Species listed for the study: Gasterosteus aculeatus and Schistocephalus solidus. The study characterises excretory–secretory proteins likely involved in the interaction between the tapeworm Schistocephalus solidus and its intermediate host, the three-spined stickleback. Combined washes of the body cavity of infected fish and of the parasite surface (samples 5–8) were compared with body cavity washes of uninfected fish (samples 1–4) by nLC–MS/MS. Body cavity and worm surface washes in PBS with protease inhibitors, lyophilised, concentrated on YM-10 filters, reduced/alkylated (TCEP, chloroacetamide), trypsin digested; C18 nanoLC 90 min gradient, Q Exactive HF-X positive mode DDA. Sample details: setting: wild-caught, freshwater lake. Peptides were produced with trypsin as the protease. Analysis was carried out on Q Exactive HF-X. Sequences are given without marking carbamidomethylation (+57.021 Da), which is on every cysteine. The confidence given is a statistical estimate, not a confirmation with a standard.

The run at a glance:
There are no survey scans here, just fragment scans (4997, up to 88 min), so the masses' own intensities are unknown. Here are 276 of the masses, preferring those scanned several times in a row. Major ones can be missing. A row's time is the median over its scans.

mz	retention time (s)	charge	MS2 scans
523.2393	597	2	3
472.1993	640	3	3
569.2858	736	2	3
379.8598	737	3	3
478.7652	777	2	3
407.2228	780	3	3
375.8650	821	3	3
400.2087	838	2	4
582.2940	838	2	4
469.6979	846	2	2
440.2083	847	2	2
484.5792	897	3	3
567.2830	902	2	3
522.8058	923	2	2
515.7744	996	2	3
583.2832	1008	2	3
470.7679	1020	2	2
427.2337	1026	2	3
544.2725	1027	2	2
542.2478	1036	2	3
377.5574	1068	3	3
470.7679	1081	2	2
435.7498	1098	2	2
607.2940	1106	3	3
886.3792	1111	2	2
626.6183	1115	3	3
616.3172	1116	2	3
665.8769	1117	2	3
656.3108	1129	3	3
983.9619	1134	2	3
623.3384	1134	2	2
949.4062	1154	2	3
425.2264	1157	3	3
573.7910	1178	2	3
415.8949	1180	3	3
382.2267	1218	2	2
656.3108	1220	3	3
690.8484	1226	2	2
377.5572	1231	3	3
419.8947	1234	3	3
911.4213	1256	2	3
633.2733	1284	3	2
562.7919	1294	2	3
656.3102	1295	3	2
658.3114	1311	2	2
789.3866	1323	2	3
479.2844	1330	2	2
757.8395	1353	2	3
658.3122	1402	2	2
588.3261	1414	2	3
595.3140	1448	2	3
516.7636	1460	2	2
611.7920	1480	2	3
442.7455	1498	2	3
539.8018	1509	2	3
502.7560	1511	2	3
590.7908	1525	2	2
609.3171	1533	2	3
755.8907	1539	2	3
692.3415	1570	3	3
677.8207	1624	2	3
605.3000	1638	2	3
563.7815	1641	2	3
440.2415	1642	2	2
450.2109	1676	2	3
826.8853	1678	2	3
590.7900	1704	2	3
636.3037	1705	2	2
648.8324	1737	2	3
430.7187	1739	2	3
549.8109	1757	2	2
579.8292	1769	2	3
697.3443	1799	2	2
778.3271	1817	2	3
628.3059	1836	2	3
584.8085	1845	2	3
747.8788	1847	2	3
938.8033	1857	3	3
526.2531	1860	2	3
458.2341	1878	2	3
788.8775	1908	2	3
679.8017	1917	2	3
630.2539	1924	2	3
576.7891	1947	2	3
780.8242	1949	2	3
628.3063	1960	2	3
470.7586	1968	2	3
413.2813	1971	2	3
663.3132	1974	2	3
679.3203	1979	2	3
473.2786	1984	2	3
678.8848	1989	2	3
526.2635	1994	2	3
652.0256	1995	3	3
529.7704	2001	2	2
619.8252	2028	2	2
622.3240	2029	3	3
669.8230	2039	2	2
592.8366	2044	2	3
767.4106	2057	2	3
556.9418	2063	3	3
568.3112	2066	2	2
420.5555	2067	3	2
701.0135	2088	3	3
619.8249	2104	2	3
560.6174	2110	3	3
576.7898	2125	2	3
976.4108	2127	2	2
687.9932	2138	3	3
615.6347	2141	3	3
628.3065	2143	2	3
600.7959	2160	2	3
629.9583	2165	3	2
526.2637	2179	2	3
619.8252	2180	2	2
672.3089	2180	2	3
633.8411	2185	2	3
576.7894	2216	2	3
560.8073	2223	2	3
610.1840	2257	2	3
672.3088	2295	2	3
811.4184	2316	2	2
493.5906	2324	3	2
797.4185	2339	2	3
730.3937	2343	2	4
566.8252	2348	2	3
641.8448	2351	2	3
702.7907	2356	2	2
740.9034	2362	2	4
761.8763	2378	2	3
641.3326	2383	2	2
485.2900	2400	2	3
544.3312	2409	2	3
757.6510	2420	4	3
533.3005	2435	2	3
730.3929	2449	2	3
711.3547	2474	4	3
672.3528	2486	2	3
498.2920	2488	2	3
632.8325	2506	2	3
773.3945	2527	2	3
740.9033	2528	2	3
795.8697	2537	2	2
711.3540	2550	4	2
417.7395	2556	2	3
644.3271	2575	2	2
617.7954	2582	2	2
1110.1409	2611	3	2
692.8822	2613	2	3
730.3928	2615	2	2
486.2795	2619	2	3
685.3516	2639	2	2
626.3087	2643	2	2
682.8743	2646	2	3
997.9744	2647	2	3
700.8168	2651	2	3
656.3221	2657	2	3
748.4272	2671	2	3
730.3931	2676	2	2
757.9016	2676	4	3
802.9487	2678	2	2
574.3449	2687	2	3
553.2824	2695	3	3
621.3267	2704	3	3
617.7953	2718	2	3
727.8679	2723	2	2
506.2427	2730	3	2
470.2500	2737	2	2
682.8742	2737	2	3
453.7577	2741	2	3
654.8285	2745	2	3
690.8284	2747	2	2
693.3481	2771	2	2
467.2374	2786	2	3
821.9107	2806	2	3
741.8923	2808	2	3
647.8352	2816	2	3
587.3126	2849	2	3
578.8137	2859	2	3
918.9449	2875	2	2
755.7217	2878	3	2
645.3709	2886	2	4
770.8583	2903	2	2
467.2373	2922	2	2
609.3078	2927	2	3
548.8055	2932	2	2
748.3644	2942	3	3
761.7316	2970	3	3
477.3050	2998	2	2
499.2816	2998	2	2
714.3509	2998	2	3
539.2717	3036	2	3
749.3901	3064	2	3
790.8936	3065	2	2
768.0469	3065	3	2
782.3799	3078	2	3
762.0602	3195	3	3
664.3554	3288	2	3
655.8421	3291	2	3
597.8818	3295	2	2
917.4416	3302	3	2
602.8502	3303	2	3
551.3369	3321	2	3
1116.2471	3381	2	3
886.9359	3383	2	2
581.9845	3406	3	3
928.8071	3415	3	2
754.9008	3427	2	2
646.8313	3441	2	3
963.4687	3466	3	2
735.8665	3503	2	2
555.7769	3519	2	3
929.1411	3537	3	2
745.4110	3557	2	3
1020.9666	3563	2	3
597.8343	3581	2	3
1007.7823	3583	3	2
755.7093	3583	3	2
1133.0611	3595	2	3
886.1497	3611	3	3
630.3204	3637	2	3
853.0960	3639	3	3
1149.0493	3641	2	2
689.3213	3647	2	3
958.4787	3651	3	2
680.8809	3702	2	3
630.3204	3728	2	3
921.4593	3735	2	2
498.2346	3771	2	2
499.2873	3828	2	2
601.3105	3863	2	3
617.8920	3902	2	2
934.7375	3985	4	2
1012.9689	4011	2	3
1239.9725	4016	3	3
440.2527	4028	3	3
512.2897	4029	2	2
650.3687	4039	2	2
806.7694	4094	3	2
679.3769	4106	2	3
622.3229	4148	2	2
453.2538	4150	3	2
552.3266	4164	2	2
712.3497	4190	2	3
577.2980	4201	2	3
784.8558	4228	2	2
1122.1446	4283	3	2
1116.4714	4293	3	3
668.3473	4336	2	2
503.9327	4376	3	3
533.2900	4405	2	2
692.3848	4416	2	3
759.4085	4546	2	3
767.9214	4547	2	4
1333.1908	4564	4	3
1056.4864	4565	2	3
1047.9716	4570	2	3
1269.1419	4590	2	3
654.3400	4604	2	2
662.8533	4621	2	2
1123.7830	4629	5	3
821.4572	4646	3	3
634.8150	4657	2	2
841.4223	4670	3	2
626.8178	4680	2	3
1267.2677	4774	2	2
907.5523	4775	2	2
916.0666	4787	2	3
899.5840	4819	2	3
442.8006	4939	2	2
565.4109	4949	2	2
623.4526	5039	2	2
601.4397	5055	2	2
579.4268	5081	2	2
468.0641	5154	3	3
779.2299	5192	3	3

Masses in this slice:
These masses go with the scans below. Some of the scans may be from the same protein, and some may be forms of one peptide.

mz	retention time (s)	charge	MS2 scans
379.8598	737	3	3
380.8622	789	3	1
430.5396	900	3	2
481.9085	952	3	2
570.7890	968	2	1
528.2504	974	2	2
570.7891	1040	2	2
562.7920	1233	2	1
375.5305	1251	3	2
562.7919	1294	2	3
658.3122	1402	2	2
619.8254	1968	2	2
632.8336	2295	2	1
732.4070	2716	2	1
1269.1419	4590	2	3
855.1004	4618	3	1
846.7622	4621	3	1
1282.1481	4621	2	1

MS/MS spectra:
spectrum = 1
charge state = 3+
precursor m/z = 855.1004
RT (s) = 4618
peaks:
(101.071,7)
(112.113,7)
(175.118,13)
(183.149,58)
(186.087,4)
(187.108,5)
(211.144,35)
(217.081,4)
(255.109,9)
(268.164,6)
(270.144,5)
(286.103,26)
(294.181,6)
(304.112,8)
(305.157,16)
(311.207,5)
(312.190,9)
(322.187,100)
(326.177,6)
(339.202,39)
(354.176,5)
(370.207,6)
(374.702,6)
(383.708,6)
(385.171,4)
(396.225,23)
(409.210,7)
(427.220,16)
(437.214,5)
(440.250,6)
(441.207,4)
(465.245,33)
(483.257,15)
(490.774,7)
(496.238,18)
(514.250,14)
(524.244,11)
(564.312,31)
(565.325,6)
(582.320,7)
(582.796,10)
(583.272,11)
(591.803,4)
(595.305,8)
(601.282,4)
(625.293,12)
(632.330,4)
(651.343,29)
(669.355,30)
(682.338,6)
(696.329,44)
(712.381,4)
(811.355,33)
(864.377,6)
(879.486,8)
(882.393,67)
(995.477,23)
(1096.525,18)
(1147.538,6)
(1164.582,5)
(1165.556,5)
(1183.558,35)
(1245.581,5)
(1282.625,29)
ID: [Delta:H(2)C(2)]-ALQGSVSPITDSVVSTIADATSDFR 0.90
Protein: Apolipoprotein A-Ib (G3NRN8)
Identified fragments: 175.118 [y1+ +R], 322.187 [y2+ +F], 437.214 [y3+ +D], 524.244 [y4+ +S], 625.293 [y5+ +T], 696.329 [y6+ +A], 811.355 [y7+ +D], 882.393 [y8+ +A], 995.477 [y9+ +I], 1096.525 [y10+ +T], 1183.558 [y11+ +S], 1282.625 [y12+ +V], 211.144 [b2+ +[Delta:H(2)C(2)]-AL], 339.202 [b3+ +Q], 396.225 [b4+ +G], 483.257 [b5+ +S], 582.320 [b6+ +V], 669.355 [b7+ +S], 879.486 [b9+ +PI], 305.157 [y2-NH3+], 864.377 [y8-H2O+], 583.272 [y11-H2O++], 682.338 [y13-H2O++], 465.245 [b5-H2O+], 564.312 [b6-H2O+], 651.343 [b7-H2O+], 1164.582 [b12-H2O+], 183.149 [a2+], 311.207 [a3+], 186.087 [int QG], 187.108 [int SV], 217.081 [int TD], 286.103 [int TDS-H2O], 294.181 [int PIT-H2O], 304.112 [int TDS], 312.190 [int PIT], 427.220 [int PITD], 514.250 [int PITDS], 101.071 [imm. Q]

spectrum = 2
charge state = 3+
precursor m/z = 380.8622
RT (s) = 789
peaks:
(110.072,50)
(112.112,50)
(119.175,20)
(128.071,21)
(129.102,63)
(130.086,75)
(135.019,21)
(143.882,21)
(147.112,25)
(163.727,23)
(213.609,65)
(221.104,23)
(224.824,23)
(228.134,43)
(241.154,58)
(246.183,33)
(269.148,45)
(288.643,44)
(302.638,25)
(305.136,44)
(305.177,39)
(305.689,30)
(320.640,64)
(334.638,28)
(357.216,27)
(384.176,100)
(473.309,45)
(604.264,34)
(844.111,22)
ID: [Delta:H(2)C(2)]-IEDM[Oxidation]HVQVK 0.85
Protein: Apolipoprotein A-Ib (G3NRN8)
Identified fragments: 147.112 [y1+ +K], 246.183 [y2+ +V], 473.309 [y4+ +VQ], 305.689 [y5++ +H], 269.148 [b2+ +[Delta:H(2)C(2)]-IE], 384.176 [b3+ +D], 334.638 [b5++ +M[Oxidation]H], 129.102 [y1-H2O+], 130.086 [y1-NH3+], 357.216 [y3-NH3+], 112.112 [a1+], 241.154 [a2+], 228.134 [int VQ], 110.072 [imm. H]

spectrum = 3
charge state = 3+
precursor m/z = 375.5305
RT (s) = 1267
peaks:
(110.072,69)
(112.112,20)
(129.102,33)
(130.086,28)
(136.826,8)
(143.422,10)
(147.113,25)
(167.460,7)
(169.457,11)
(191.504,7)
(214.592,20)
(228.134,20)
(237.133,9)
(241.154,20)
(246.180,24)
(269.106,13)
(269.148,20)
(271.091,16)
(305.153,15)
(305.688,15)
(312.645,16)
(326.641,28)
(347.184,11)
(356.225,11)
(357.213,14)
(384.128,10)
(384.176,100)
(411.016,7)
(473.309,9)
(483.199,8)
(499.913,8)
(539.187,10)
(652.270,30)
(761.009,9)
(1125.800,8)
Relative to scan 2, the neutral mass is about 16.00 Da lighter. The peaks in common include that scan's b2+, b3+, y1+, y2+, y4+ and y5++. Shifted by that mass, divided by the ion's charge: scan 2's b5++ to 326.641.
ID: [Delta:H(2)C(2)]-IEDMHVQVK 0.90
Protein: Apolipoprotein A-Ib (G3NRN8)
Identified fragments: 147.113 [y1+ +K], 246.180 [y2+ +V], 473.309 [y4+ +VQ], 305.688 [y5++ +H], 269.148 [b2+ +[Delta:H(2)C(2)]-IE], 384.176 [b3+ +D], 652.270 [b5+ +MH], 326.641 [b5++], 129.102 [y1-H2O+], 130.086 [y1-NH3+], 357.213 [y3-NH3+], 112.112 [a1+], 241.154 [a2+], 228.134 [int VQ], 237.133 [int HV], 269.106 [int MH], 483.199 [int DMHV], 110.072 [imm. H]

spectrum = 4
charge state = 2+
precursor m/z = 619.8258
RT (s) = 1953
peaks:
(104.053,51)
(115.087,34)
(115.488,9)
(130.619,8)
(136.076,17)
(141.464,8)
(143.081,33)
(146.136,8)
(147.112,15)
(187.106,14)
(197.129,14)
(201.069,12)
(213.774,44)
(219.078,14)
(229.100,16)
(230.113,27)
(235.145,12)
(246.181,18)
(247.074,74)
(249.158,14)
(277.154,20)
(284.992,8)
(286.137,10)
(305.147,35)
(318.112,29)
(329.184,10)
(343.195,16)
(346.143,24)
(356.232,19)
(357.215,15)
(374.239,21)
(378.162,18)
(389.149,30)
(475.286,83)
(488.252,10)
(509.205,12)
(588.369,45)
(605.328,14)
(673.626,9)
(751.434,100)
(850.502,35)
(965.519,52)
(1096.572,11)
ID: AAMDVYLTQVK 0.99
Protein: Apolipoprotein A-Ib (G3NRN8)
Identified fragments: 147.112 [y1+ +K], 246.181 [y2+ +V], 374.239 [y3+ +Q], 475.286 [y4+ +T], 588.369 [y5+ +L], 751.434 [y6+ +Y], 850.502 [y7+ +V], 965.519 [y8+ +D], 1096.572 [y9+ +M], 143.081 [b2+ +AA], 389.149 [b4+ +MD], 357.215 [y3-NH3+], 115.087 [a2+], 219.078 [int MD-CO], 230.113 [int TQ], 247.074 [int MD], 249.158 [int YL-CO], 277.154 [int YL], 318.112 [int AMD], 329.184 [int TQV], 343.195 [int LTQ], 346.143 [int MDV], 378.162 [int DVY], 509.205 [int MDVY], 104.053 [imm. M], 136.076 [imm. Y]

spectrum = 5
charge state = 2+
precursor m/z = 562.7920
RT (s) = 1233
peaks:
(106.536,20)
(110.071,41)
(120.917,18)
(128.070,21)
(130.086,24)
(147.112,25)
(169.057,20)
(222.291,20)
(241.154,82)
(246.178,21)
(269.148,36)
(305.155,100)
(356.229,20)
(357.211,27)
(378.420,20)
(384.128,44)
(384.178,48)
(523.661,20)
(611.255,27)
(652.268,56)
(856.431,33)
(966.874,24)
The same neutral mass as scan 3, at another charge. Shared peaks include scan 3's b2+, b3+, b5+, y1+ and y2+.
ID: [Delta:H(2)C(2)]-IEDMHVQVK 0.90
Protein: Apolipoprotein A-Ib (G3NRN8)
Identified fragments: 147.112 [y1+ +K], 246.178 [y2+ +V], 856.431 [y7+], 269.148 [b2+ +[Delta:H(2)C(2)]-IE], 384.178 [b3+ +D], 652.268 [b5+ +MH], 130.086 [y1-NH3+], 356.229 [y3-H2O+], 357.211 [y3-NH3+], 241.154 [a2+], 384.128 [int DMH], 110.071 [imm. H]

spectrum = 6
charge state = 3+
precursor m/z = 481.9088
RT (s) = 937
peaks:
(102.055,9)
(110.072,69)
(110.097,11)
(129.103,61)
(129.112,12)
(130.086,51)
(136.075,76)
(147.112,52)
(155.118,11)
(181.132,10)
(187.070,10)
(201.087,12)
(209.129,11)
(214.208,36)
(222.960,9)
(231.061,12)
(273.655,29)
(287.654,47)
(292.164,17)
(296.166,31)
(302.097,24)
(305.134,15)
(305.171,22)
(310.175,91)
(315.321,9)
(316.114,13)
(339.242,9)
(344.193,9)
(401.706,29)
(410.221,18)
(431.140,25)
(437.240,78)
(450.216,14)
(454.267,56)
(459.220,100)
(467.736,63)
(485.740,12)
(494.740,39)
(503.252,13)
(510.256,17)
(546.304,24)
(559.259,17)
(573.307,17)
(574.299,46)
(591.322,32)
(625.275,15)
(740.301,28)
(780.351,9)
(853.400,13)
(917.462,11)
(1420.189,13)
ID: [Delta:H(2)C(2)]-KALDHLDDAEYK 0.90
Protein: Apolipoprotein A-Ib (G3NRN8)
Identified fragments: 147.112 [y1+ +K], 310.175 [y2+ +Y], 510.256 [y4+ +AE], 625.275 [y5+ +D], 740.301 [y6+ +D], 853.400 [y7+ +L], 155.118 [b1+ +[Delta:H(2)C(2)]-K], 339.242 [b3+ +AL], 454.267 [b4+ +D], 591.322 [b5+ +H], 296.166 [b5++], 410.221 [b7++ +LD], 467.736 [b8++ +D], 503.252 [b9++ +A], 129.103 [y1-H2O+], 130.086 [y1-NH3+], 292.164 [y2-H2O+], 209.129 [b2-NH3+], 437.240 [b4-NH3+], 573.307 [b5-H2O+], 574.299 [b5-NH3+], 287.654 [b5-NH3++], 344.193 [b6-NH3++], 401.706 [b7-NH3++], 459.220 [b8-NH3++], 494.740 [b9-NH3++], 559.259 [b10-NH3++], 187.070 [int DA], 201.087 [int AE], 231.061 [int DD], 302.097 [int DDA], 316.114 [int DAE], 431.140 [int DDAE], 102.055 [imm. E], 110.072 [imm. H], 136.075 [imm. Y]

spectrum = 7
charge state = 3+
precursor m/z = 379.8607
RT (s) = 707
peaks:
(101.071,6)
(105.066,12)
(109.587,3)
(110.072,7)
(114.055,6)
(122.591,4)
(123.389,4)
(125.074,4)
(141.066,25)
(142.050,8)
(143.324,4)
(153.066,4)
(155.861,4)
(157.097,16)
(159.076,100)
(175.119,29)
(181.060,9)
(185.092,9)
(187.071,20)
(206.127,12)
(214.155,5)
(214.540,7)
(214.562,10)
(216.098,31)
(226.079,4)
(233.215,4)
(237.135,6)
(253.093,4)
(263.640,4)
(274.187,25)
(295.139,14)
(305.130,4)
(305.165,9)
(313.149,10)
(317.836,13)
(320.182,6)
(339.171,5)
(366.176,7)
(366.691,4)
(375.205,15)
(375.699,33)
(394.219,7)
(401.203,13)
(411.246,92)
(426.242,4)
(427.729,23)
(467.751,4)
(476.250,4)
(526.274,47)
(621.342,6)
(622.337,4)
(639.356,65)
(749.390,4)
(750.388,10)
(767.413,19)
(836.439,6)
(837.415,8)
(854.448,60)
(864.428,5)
ID: DAPSQLDHVR 0.99
Protein: Apolipoprotein A-Ib (G3NRN8)
Identified fragments: 175.119 [y1+ +R], 274.187 [y2+ +V], 411.246 [y3+ +H], 206.127 [y3++], 526.274 [y4+ +D], 263.640 [y4++], 639.356 [y5+ +L], 320.182 [y5++], 767.413 [y6+ +Q], 854.448 [y7+ +S], 427.729 [y7++], 476.250 [y8++ +P], 317.836 [y8+++], 187.071 [b2+ +DA], 394.219 [y3-NH3+], 621.342 [y5-H2O+], 750.388 [y6-NH3+], 375.205 [y6-H2O++], 375.699 [y6-NH3++], 836.439 [y7-H2O+], 837.415 [y7-NH3+], 159.076 [a2+], 157.097 [int PS-CO], 185.092 [int PS], 216.098 [int SQ], 237.135 [int HV], 253.093 [int DH], 295.139 [int PSQ-H2O], 313.149 [int PSQ], 366.176 [int LDH], 101.071 [imm. Q], 110.072 [imm. H]

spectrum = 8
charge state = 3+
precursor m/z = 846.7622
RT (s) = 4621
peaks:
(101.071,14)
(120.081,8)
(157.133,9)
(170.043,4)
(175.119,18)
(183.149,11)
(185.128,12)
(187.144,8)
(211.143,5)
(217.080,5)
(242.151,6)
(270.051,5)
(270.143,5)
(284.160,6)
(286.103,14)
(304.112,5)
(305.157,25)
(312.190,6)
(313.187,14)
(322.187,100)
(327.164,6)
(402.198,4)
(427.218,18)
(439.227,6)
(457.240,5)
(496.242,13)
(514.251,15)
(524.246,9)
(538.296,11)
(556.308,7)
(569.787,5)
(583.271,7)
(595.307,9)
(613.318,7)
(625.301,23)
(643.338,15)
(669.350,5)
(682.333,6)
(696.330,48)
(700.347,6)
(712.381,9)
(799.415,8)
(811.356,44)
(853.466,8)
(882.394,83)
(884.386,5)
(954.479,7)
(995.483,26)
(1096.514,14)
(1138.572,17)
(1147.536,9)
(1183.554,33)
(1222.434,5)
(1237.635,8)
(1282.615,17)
ID: ALQGSVSPITDSVVSTIADATSDFR via the M+1 peak 0.99
Protein: Apolipoprotein A-Ib (G3NRN8)
Identified fragments: 175.119 [y1+ +R], 322.187 [y2+ +F], 524.246 [y4+ +SD], 625.301 [y5+ +T], 696.330 [y6+ +A], 811.356 [y7+ +D], 882.394 [y8+ +A], 995.483 [y9+ +I], 1096.514 [y10+ +T], 1183.554 [y11+ +S], 1282.615 [y12+ +V], 185.128 [b2+ +AL], 313.187 [b3+ +Q], 457.240 [b5+ +GS], 556.308 [b6+ +V], 643.338 [b7+ +S], 305.157 [y2-NH3+], 583.271 [y11-H2O++], 439.227 [b5-H2O+], 538.296 [b6-H2O+], 1138.572 [b12-H2O+], 1237.635 [b13-H2O+], 157.133 [a2+], 183.149 [int PI-CO], 211.143 [int PI], 217.080 [int TD], 242.151 [int LQ], 284.160 [int VSP], 286.103 [int TDS-H2O], 304.112 [int TDS], 312.190 [int PIT], 427.218 [int PITD], 514.251 [int PITDS], 613.318 [int PITDSV], 101.071 [imm. Q], 120.081 [imm. F]

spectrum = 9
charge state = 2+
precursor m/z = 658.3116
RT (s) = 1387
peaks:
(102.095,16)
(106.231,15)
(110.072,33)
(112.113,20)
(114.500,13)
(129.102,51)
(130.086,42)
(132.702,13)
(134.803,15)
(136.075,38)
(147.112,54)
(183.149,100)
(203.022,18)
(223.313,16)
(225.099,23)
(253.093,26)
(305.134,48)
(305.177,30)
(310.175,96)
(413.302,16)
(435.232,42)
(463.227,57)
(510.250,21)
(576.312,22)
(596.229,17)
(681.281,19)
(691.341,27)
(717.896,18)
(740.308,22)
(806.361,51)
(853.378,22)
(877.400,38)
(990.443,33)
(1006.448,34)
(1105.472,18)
Relative to scan 6, this peptide measures about 128.10 Da lighter. Shared peaks include scan 6's y1+, y2+, y4+ and y6+. Shifted by that mass: scan 6's b5+ to 463.227 (b4+ here).
ID: [Delta:H(2)C(2)]-ALDHLDDAEYK 0.85
Protein: Apolipoprotein A-Ib (G3NRN8)
Identified fragments: 147.112 [y1+ +K], 310.175 [y2+ +Y], 510.250 [y4+ +AE], 740.308 [y6+ +DD], 853.378 [y7+ +L], 990.443 [y8+ +H], 1105.472 [y9+ +D], 463.227 [b4+], 576.312 [b5+ +L], 691.341 [b6+ +D], 806.361 [b7+ +D], 877.400 [b8+ +A], 1006.448 [b9+ +E], 129.102 [y1-H2O+], 130.086 [y1-NH3+], 183.149 [a2+], 435.232 [a4+], 225.099 [int DH-CO], 253.093 [int DH], 110.072 [imm. H], 136.075 [imm. Y]

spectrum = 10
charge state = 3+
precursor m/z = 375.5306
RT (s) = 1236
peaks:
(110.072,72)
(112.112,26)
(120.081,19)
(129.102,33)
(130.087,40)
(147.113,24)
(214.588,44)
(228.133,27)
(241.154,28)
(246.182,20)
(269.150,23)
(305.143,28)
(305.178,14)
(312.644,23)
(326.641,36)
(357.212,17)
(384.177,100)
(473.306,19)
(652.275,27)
Same precursor as scan 3. Shared peaks include scan 3's b2+, b3+, b5+, b5++, y1+, y2+ and y4+.
ID: [Delta:H(2)C(2)]-IEDMHVQVK 0.90
Protein: Apolipoprotein A-Ib (G3NRN8)
Identified fragments: 147.113 [y1+ +K], 246.182 [y2+ +V], 473.306 [y4+ +VQ], 269.150 [b2+ +[Delta:H(2)C(2)]-IE], 384.177 [b3+ +D], 652.275 [b5+ +MH], 326.641 [b5++], 129.102 [y1-H2O+], 130.087 [y1-NH3+], 357.212 [y3-NH3+], 112.112 [a1+], 241.154 [a2+], 228.133 [int VQ], 110.072 [imm. H]

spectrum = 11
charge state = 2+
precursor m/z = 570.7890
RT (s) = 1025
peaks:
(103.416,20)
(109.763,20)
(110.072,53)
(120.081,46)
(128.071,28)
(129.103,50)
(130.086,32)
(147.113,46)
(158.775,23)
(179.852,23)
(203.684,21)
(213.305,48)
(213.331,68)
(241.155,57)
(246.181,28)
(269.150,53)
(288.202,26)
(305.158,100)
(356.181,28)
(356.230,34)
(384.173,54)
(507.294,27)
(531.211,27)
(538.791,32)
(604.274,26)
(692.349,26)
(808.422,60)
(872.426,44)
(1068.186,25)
Same neutral mass as scan 2, in a different charge state, but 4 min later. Recurring here: scan 2's b2+, b3+, y1+ and y2+.
ID: [Delta:H(2)C(2)]-IEDM[Oxidation]HVQVK 0.90
Protein: Apolipoprotein A-Ib (G3NRN8)
Identified fragments: 147.113 [y1+ +K], 246.181 [y2+ +V], 872.426 [y7+], 269.150 [b2+ +[Delta:H(2)C(2)]-IE], 384.173 [b3+ +D], 531.211 [b4+ +M[Oxidation]], 129.103 [y1-H2O+], 130.086 [y1-NH3+], 356.230 [y3-H2O+], 604.274 [b5-CH4SO+], 241.155 [a2+], 356.181 [a3+], 538.791 [parent-CH4SO++], 110.072 [imm. H]

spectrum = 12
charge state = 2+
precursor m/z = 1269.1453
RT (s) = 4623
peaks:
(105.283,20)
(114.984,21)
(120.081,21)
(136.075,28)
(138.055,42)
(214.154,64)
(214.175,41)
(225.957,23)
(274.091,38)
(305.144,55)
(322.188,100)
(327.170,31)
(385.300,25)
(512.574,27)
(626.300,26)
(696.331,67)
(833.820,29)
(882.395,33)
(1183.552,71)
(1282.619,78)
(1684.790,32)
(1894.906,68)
Against scan 1, this peptide measures about 26.00 Da lighter. The peaks in common include that scan's y2+, y6+, y8+, y11+ and y12+.
ID: ALQGSVSPITDSVVSTIADATSDFR 0.90
Protein: Apolipoprotein A-Ib (G3NRN8)
Identified fragments: 322.188 [y2+ +FR], 696.331 [y6+], 882.395 [y8+ +AD], 1183.552 [y11+ +STI], 1282.619 [y12+ +V], 1684.790 [y16+], 1894.906 [y18+ +PI], 626.300 [b7-NH3+], 120.081 [imm. F]

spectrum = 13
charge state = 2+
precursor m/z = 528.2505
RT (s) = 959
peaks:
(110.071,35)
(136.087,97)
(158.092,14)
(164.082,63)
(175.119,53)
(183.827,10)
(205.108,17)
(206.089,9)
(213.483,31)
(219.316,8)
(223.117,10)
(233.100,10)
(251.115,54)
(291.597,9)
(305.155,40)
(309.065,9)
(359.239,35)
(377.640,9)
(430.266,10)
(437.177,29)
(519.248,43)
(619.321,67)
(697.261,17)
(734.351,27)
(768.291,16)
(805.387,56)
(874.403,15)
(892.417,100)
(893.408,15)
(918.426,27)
ID: [Delta:H(2)C(2)]-HSADMEALR 0.85
Protein: Apolipoprotein A-Ib (G3NRN8)
Identified fragments: 175.119 [y1+ +R], 359.239 [y3+ +AL], 619.321 [y5+ +ME], 734.351 [y6+ +D], 805.387 [y7+ +A], 892.417 [y8+ +S], 164.082 [b1+ +[Delta:H(2)C(2)]-H], 251.115 [b2+ +S], 437.177 [b4+ +AD], 697.261 [b6+ +ME], 768.291 [b7+ +A], 158.092 [y1-NH3+], 874.403 [y8-H2O+], 233.100 [b2-H2O+], 136.087 [a1+], 223.117 [a2+], 519.248 [parent-H2O++], 110.071 [imm. H]

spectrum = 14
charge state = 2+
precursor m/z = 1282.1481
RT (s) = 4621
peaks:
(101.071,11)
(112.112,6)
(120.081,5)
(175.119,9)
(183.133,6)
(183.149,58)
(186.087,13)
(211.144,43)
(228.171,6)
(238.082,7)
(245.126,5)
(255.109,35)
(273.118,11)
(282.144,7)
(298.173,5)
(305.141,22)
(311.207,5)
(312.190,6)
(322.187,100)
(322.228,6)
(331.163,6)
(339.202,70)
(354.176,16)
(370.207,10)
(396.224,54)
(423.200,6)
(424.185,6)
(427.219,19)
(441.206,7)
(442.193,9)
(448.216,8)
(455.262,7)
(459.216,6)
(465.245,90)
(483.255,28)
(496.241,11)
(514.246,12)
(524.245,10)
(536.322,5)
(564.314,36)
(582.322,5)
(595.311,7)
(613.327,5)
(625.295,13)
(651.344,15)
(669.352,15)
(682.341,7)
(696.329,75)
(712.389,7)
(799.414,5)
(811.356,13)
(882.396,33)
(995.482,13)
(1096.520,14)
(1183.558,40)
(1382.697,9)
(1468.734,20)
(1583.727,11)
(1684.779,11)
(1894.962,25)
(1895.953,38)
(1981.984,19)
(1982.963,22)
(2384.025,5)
Same neutral mass as scan 1, in a different charge state and at about the same time. Shared peaks include that scan's y4+, y5+, y6+, y7+, y8+, y9+, y10+ and y11+.
ID: [Delta:H(2)C(2)]-ALQGSVSPITDSVVSTIADATSDFR 0.90
Protein: Apolipoprotein A-Ib (G3NRN8)
Identified fragments: 175.119 [y1+ +R], 322.187 [y2+ +F], 524.245 [y4+ +SD], 625.295 [y5+ +T], 696.329 [y6+ +A], 811.356 [y7+ +D], 882.396 [y8+ +A], 995.482 [y9+ +I], 1096.520 [y10+ +T], 1183.558 [y11+ +S], 1468.734 [y14+ +SVV], 1684.779 [y16+ +TD], 1981.984 [y19+ +SPI], 211.144 [b2+ +[Delta:H(2)C(2)]-AL], 339.202 [b3+ +Q], 396.224 [b4+ +G], 483.255 [b5+ +S], 582.322 [b6+ +V], 669.352 [b7+ +S], 682.341 [y13-H2O++], 465.245 [b5-H2O+], 564.314 [b6-H2O+], 651.344 [b7-H2O+], 183.149 [a2+], 311.207 [a3+], 455.262 [a5+], 186.087 [int QG], 255.109 [int QGS-H2O], 273.118 [int QGS], 298.173 [int SPI], 312.190 [int PIT], 331.163 [int GSVS], 427.219 [int PITD], 514.246 [int PITDS], 101.071 [imm. Q], 120.081 [imm. F]

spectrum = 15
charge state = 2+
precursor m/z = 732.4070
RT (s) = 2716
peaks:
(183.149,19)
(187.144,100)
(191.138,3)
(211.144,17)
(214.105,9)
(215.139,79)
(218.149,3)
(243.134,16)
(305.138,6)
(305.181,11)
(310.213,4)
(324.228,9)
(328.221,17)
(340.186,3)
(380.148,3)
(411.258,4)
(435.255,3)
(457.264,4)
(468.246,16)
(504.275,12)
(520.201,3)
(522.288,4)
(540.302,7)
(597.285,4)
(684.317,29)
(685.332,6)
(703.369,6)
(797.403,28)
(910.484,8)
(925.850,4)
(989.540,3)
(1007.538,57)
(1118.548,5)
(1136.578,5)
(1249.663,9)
ID: TILEPIISEYSAK 0.90
Protein: Apolipoprotein A-Ib (G3NRN8)
Identified fragments: 218.149 [y2+ +AK], 305.181 [y3+ +S], 468.246 [y4+ +Y], 597.285 [y5+ +E], 684.317 [y6+ +S], 797.403 [y7+ +I], 910.484 [y8+ +I], 1007.538 [y9+ +P], 504.275 [y9++], 1136.578 [y10+ +E], 1249.663 [y11+ +L], 215.139 [b2+ +TI], 328.221 [b3+ +L], 457.264 [b4+ +E], 310.213 [b3-H2O+], 187.144 [a2+], 183.149 [int PI-CO], 211.144 [int PI], 243.134 [int LE], 324.228 [int PII], 340.186 [int LEP], 411.258 [int PIIS], 540.302 [int PIISE]

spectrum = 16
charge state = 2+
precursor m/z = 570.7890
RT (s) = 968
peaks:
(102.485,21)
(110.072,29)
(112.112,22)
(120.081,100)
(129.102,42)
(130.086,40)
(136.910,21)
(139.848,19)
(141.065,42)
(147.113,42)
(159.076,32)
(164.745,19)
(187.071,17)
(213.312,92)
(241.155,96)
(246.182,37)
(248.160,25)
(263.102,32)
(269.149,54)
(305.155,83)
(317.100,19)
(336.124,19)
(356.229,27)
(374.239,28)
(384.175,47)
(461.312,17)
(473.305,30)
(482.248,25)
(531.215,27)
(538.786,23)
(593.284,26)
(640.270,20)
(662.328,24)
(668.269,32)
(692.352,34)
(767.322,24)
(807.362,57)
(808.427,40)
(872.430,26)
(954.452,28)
Same precursor as scan 11. Shared peaks include scan 11's b2+, b3+, b4+, y1+, y2+ and y7+.
ID: [Delta:H(2)C(2)]-IEDM[Oxidation]HVQVK 0.90
Protein: Apolipoprotein A-Ib (G3NRN8)
Identified fragments: 147.113 [y1+ +K], 246.182 [y2+ +V], 374.239 [y3+ +Q], 473.305 [y4+ +V], 872.430 [y7+ +DM[Oxidation]H], 269.149 [b2+ +[Delta:H(2)C(2)]-IE], 384.175 [b3+ +D], 531.215 [b4+ +M[Oxidation]], 668.269 [b5+ +H], 129.102 [y1-H2O+], 130.086 [y1-NH3+], 356.229 [y3-H2O+], 808.427 [y7-CH4SO+], 112.112 [a1+], 241.155 [a2+], 640.270 [a5+], 538.786 [parent-CH4SO++], 110.072 [imm. H]

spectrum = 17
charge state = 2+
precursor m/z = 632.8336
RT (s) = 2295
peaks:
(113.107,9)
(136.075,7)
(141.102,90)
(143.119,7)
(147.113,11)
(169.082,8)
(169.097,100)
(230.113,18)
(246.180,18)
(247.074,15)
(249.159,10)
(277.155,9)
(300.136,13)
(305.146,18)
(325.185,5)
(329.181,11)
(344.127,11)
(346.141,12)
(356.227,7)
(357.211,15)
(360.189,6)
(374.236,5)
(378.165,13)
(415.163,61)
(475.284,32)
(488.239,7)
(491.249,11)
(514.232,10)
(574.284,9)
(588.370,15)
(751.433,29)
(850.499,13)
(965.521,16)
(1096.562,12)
Relative to scan 4, this peptide measures about 26.02 Da heavier. Shared peaks include scan 4's y2+, y3+, y4+, y5+, y6+, y7+, y8+ and y9+. Shifted by that mass: scan 4's b2+ to 169.097, b4+ to 415.163.
ID: [Delta:H(2)C(2)]-AAMDVYLTQVK 0.90
Protein: Apolipoprotein A-Ib (G3NRN8)
Identified fragments: 147.113 [y1+ +K], 246.180 [y2+ +V], 374.236 [y3+ +Q], 475.284 [y4+ +T], 588.370 [y5+ +L], 751.433 [y6+ +Y], 850.499 [y7+ +V], 965.521 [y8+ +D], 1096.562 [y9+ +M], 169.097 [b2+ +[Delta:H(2)C(2)]-AA], 300.136 [b3+ +M], 415.163 [b4+ +D], 514.232 [b5+ +V], 356.227 [y3-H2O+], 357.211 [y3-NH3+], 141.102 [a2+], 230.113 [int TQ], 247.074 [int MD], 249.159 [int YL-CO], 277.155 [int YL], 329.181 [int TQV], 346.141 [int MDV], 378.165 [int DVY], 491.249 [int DVYL], 136.075 [imm. Y]

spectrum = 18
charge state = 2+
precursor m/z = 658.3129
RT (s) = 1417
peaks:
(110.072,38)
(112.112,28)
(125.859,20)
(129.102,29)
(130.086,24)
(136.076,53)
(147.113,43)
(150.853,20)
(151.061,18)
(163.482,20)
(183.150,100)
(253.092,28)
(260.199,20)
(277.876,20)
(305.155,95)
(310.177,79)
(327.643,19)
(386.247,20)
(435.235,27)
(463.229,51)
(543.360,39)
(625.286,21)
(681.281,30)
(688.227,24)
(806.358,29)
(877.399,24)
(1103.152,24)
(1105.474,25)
Same precursor as scan 9. The peaks in common include that scan's b4+, b7+, b8+, y1+, y2+ and y9+.
ID: [Delta:H(2)C(2)]-ALDHLDDAEYK 0.85
Protein: Apolipoprotein A-Ib (G3NRN8)
Identified fragments: 147.113 [y1+ +K], 310.177 [y2+ +Y], 625.286 [y5+ +DAE], 1105.474 [y9+], 463.229 [b4+], 806.358 [b7+ +LDD], 877.399 [b8+ +A], 129.102 [y1-H2O+], 130.086 [y1-NH3+], 183.150 [a2+], 435.235 [a4+], 253.092 [int DH], 110.072 [imm. H], 136.076 [imm. Y]

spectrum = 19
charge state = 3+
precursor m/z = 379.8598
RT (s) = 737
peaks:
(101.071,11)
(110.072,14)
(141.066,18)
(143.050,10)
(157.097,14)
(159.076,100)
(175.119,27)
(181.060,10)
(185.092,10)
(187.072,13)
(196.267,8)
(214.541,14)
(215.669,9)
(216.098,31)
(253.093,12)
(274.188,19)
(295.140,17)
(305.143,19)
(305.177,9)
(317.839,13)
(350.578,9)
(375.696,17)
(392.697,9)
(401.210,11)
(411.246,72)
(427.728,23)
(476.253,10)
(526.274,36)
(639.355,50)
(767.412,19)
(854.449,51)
Same precursor as scan 7. Recurring here: that scan's y3+, y4+, y5+, y6+, y7+, y7++, y8++ and y8+++.
ID: DAPSQLDHVR 0.99
Protein: Apolipoprotein A-Ib (G3NRN8)
Identified fragments: 175.119 [y1+ +R], 274.188 [y2+ +V], 411.246 [y3+ +H], 526.274 [y4+ +D], 639.355 [y5+ +L], 767.412 [y6+ +Q], 854.449 [y7+ +S], 427.728 [y7++], 476.253 [y8++ +P], 317.839 [y8+++], 187.072 [b2+ +DA], 375.696 [y6-NH3++], 159.076 [a2+], 157.097 [int PS-CO], 185.092 [int PS], 216.098 [int SQ], 253.093 [int DH], 101.071 [imm. Q], 110.072 [imm. H]

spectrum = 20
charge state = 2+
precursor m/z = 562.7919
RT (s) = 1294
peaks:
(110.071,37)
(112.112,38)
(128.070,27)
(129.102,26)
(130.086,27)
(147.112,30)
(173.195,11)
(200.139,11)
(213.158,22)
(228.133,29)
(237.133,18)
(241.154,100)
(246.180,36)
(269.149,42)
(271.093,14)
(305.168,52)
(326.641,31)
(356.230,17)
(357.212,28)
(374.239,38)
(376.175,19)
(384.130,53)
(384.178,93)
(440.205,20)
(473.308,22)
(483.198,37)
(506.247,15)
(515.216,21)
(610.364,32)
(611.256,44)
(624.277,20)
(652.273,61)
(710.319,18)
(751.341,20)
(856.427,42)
Same precursor as scan 5. Recurring here: that scan's b2+, b3+, b5+, y1+, y2+ and y7+.
ID: [Delta:H(2)C(2)]-IEDMHVQVK 0.85
Protein: Apolipoprotein A-Ib (G3NRN8)
Identified fragments: 147.112 [y1+ +K], 246.180 [y2+ +V], 374.239 [y3+ +Q], 473.308 [y4+ +V], 610.364 [y5+ +H], 856.427 [y7+ +DM], 269.149 [b2+ +[Delta:H(2)C(2)]-IE], 384.178 [b3+ +D], 515.216 [b4+ +M], 652.273 [b5+ +H], 326.641 [b5++], 751.341 [b6+ +V], 376.175 [b6++], 440.205 [b7++ +Q], 129.102 [y1-H2O+], 130.086 [y1-NH3+], 356.230 [y3-H2O+], 357.212 [y3-NH3+], 112.112 [a1+], 241.154 [a2+], 624.277 [a5+], 200.139 [int VQ-CO], 228.133 [int VQ], 237.133 [int HV], 384.130 [int DMH], 483.198 [int DMHV], 110.071 [imm. H]

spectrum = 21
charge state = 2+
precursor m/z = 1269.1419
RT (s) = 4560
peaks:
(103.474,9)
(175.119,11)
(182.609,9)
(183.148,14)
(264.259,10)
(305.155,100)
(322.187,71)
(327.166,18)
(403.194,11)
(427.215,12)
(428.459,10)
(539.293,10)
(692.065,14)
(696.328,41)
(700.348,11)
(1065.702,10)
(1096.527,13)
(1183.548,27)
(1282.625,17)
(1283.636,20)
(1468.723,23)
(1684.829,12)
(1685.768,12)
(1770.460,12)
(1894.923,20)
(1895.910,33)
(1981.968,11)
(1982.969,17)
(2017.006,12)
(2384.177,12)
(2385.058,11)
The same precursor as scan 12. The peaks in common include that scan's y2+, y6+, y11+, y12+ and y18+.
ID: ALQGSVSPITDSVVSTIADATSDFR 0.90
Protein: Apolipoprotein A-Ib (G3NRN8)
Identified fragments: 175.119 [y1+ +R], 322.187 [y2+ +F], 696.328 [y6+], 1096.527 [y10+], 1183.548 [y11+ +S], 1282.625 [y12+ +V], 1468.723 [y14+ +SV], 1894.923 [y18+], 1981.968 [y19+ +S], 305.155 [y2-NH3+], 427.215 [int PITD], 1283.636 [y12+ iso1], 1982.969 [y19+ iso1]

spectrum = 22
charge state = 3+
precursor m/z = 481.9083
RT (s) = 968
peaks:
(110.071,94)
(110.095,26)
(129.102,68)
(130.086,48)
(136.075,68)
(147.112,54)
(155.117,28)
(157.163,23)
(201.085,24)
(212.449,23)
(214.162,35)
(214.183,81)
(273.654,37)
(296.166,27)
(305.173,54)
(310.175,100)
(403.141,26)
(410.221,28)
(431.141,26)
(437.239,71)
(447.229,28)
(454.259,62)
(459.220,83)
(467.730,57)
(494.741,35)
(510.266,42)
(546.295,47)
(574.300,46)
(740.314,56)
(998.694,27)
Same precursor as scan 6. Recurring here: that scan's b4+, b5++, b7++, b8++, y1+, y2+, y4+ and y6+.
ID: [Delta:H(2)C(2)]-KALDHLDDAEYK 0.85
Protein: Apolipoprotein A-Ib (G3NRN8)
Identified fragments: 147.112 [y1+ +K], 310.175 [y2+ +Y], 510.266 [y4+ +AE], 740.314 [y6+ +DD], 155.117 [b1+ +[Delta:H(2)C(2)]-K], 454.259 [b4+ +ALD], 296.166 [b5++ +H], 410.221 [b7++ +LD], 467.730 [b8++ +D], 129.102 [y1-H2O+], 130.086 [y1-NH3+], 437.239 [b4-NH3+], 574.300 [b5-NH3+], 459.220 [b8-NH3++], 494.741 [b9-NH3++], 201.085 [int AE], 431.141 [int DDAE], 110.071 [imm. H], 136.075 [imm. Y]

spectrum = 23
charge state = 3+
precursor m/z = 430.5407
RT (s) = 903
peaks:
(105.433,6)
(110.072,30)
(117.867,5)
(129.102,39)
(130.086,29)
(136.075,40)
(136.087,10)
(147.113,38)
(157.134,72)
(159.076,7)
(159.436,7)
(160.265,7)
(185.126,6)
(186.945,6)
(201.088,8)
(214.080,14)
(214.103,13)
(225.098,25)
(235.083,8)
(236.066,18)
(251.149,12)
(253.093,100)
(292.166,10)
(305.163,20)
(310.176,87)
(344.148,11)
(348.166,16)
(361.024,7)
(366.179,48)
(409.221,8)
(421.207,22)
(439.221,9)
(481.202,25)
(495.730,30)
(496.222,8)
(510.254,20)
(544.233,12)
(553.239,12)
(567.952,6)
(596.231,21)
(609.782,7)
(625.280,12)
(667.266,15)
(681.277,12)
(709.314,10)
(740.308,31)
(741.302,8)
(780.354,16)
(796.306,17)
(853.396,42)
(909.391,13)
Against scan 9, the neutral mass is about 26.01 Da lighter. Recurring here: that scan's y1+, y2+, y4+, y6+ and y7+. Shifted by that mass: that scan's b7+ to 780.354.
ID: ALDHLDDAEYK 0.90
Protein: Apolipoprotein A-Ib (G3NRN8)
Identified fragments: 147.113 [y1+ +K], 310.176 [y2+ +Y], 439.221 [y3+ +E], 510.254 [y4+ +A], 625.280 [y5+ +D], 740.308 [y6+ +D], 853.396 [y7+ +L], 495.730 [y8++ +H], 553.239 [y9++ +D], 609.782 [y10++ +L], 185.126 [b2+ +AL], 780.354 [b7+], 129.102 [y1-H2O+], 130.086 [y1-NH3+], 292.166 [y2-H2O+], 421.207 [y3-H2O+], 544.233 [y9-H2O++], 157.134 [a2+], 201.088 [int AE], 225.098 [int DH-CO], 251.149 [int HL], 253.093 [int DH], 366.179 [int LDH], 481.202 [int DHLD], 110.072 [imm. H], 136.075 [imm. Y]

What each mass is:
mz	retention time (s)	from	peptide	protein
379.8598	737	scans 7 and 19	DAPSQLDHVR	Apolipoprotein A-Ib (G3NRN8)
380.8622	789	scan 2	[Delta:H(2)C(2)]-IEDM[Oxidation]HVQVK	Apolipoprotein A-Ib (G3NRN8)
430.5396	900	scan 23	ALDHLDDAEYK	Apolipoprotein A-Ib (G3NRN8)
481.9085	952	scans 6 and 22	[Delta:H(2)C(2)]-KALDHLDDAEYK	Apolipoprotein A-Ib (G3NRN8)
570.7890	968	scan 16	[Delta:H(2)C(2)]-IEDM[Oxidation]HVQVK	Apolipoprotein A-Ib (G3NRN8)
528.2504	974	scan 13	[Delta:H(2)C(2)]-HSADMEALR	Apolipoprotein A-Ib (G3NRN8)
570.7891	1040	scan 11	[Delta:H(2)C(2)]-IEDM[Oxidation]HVQVK	Apolipoprotein A-Ib (G3NRN8)
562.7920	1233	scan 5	[Delta:H(2)C(2)]-IEDMHVQVK	Apolipoprotein A-Ib (G3NRN8)
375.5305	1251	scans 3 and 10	[Delta:H(2)C(2)]-IEDMHVQVK	Apolipoprotein A-Ib (G3NRN8)
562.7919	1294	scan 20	[Delta:H(2)C(2)]-IEDMHVQVK	Apolipoprotein A-Ib (G3NRN8)
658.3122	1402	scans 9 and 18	[Delta:H(2)C(2)]-ALDHLDDAEYK	Apolipoprotein A-Ib (G3NRN8)
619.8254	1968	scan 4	AAMDVYLTQVK	Apolipoprotein A-Ib (G3NRN8)
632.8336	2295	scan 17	[Delta:H(2)C(2)]-AAMDVYLTQVK	Apolipoprotein A-Ib (G3NRN8)
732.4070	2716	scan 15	TILEPIISEYSAK	Apolipoprotein A-Ib (G3NRN8)
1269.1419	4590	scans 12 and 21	ALQGSVSPITDSVVSTIADATSDFR	Apolipoprotein A-Ib (G3NRN8)
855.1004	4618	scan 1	[Delta:H(2)C(2)]-ALQGSVSPITDSVVSTIADATSDFR	Apolipoprotein A-Ib (G3NRN8)
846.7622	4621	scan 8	ALQGSVSPITDSVVSTIADATSDFR via the M+1 peak	Apolipoprotein A-Ib (G3NRN8)
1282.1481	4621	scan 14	[Delta:H(2)C(2)]-ALQGSVSPITDSVVSTIADATSDFR	Apolipoprotein A-Ib (G3NRN8)

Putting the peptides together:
- Scans 1, 2, 3, 4, 5, 6, 7, 8, 9, 10, 11, 12, 13, 14, 15, 16, 17, 18, 19, 20, 21, 22 and 23: 8 peptides of Apolipoprotein A-Ib (G3NRN8). These scans cover residues 24-44, 49-60, 70-103 and 137-158 of its 263 residues.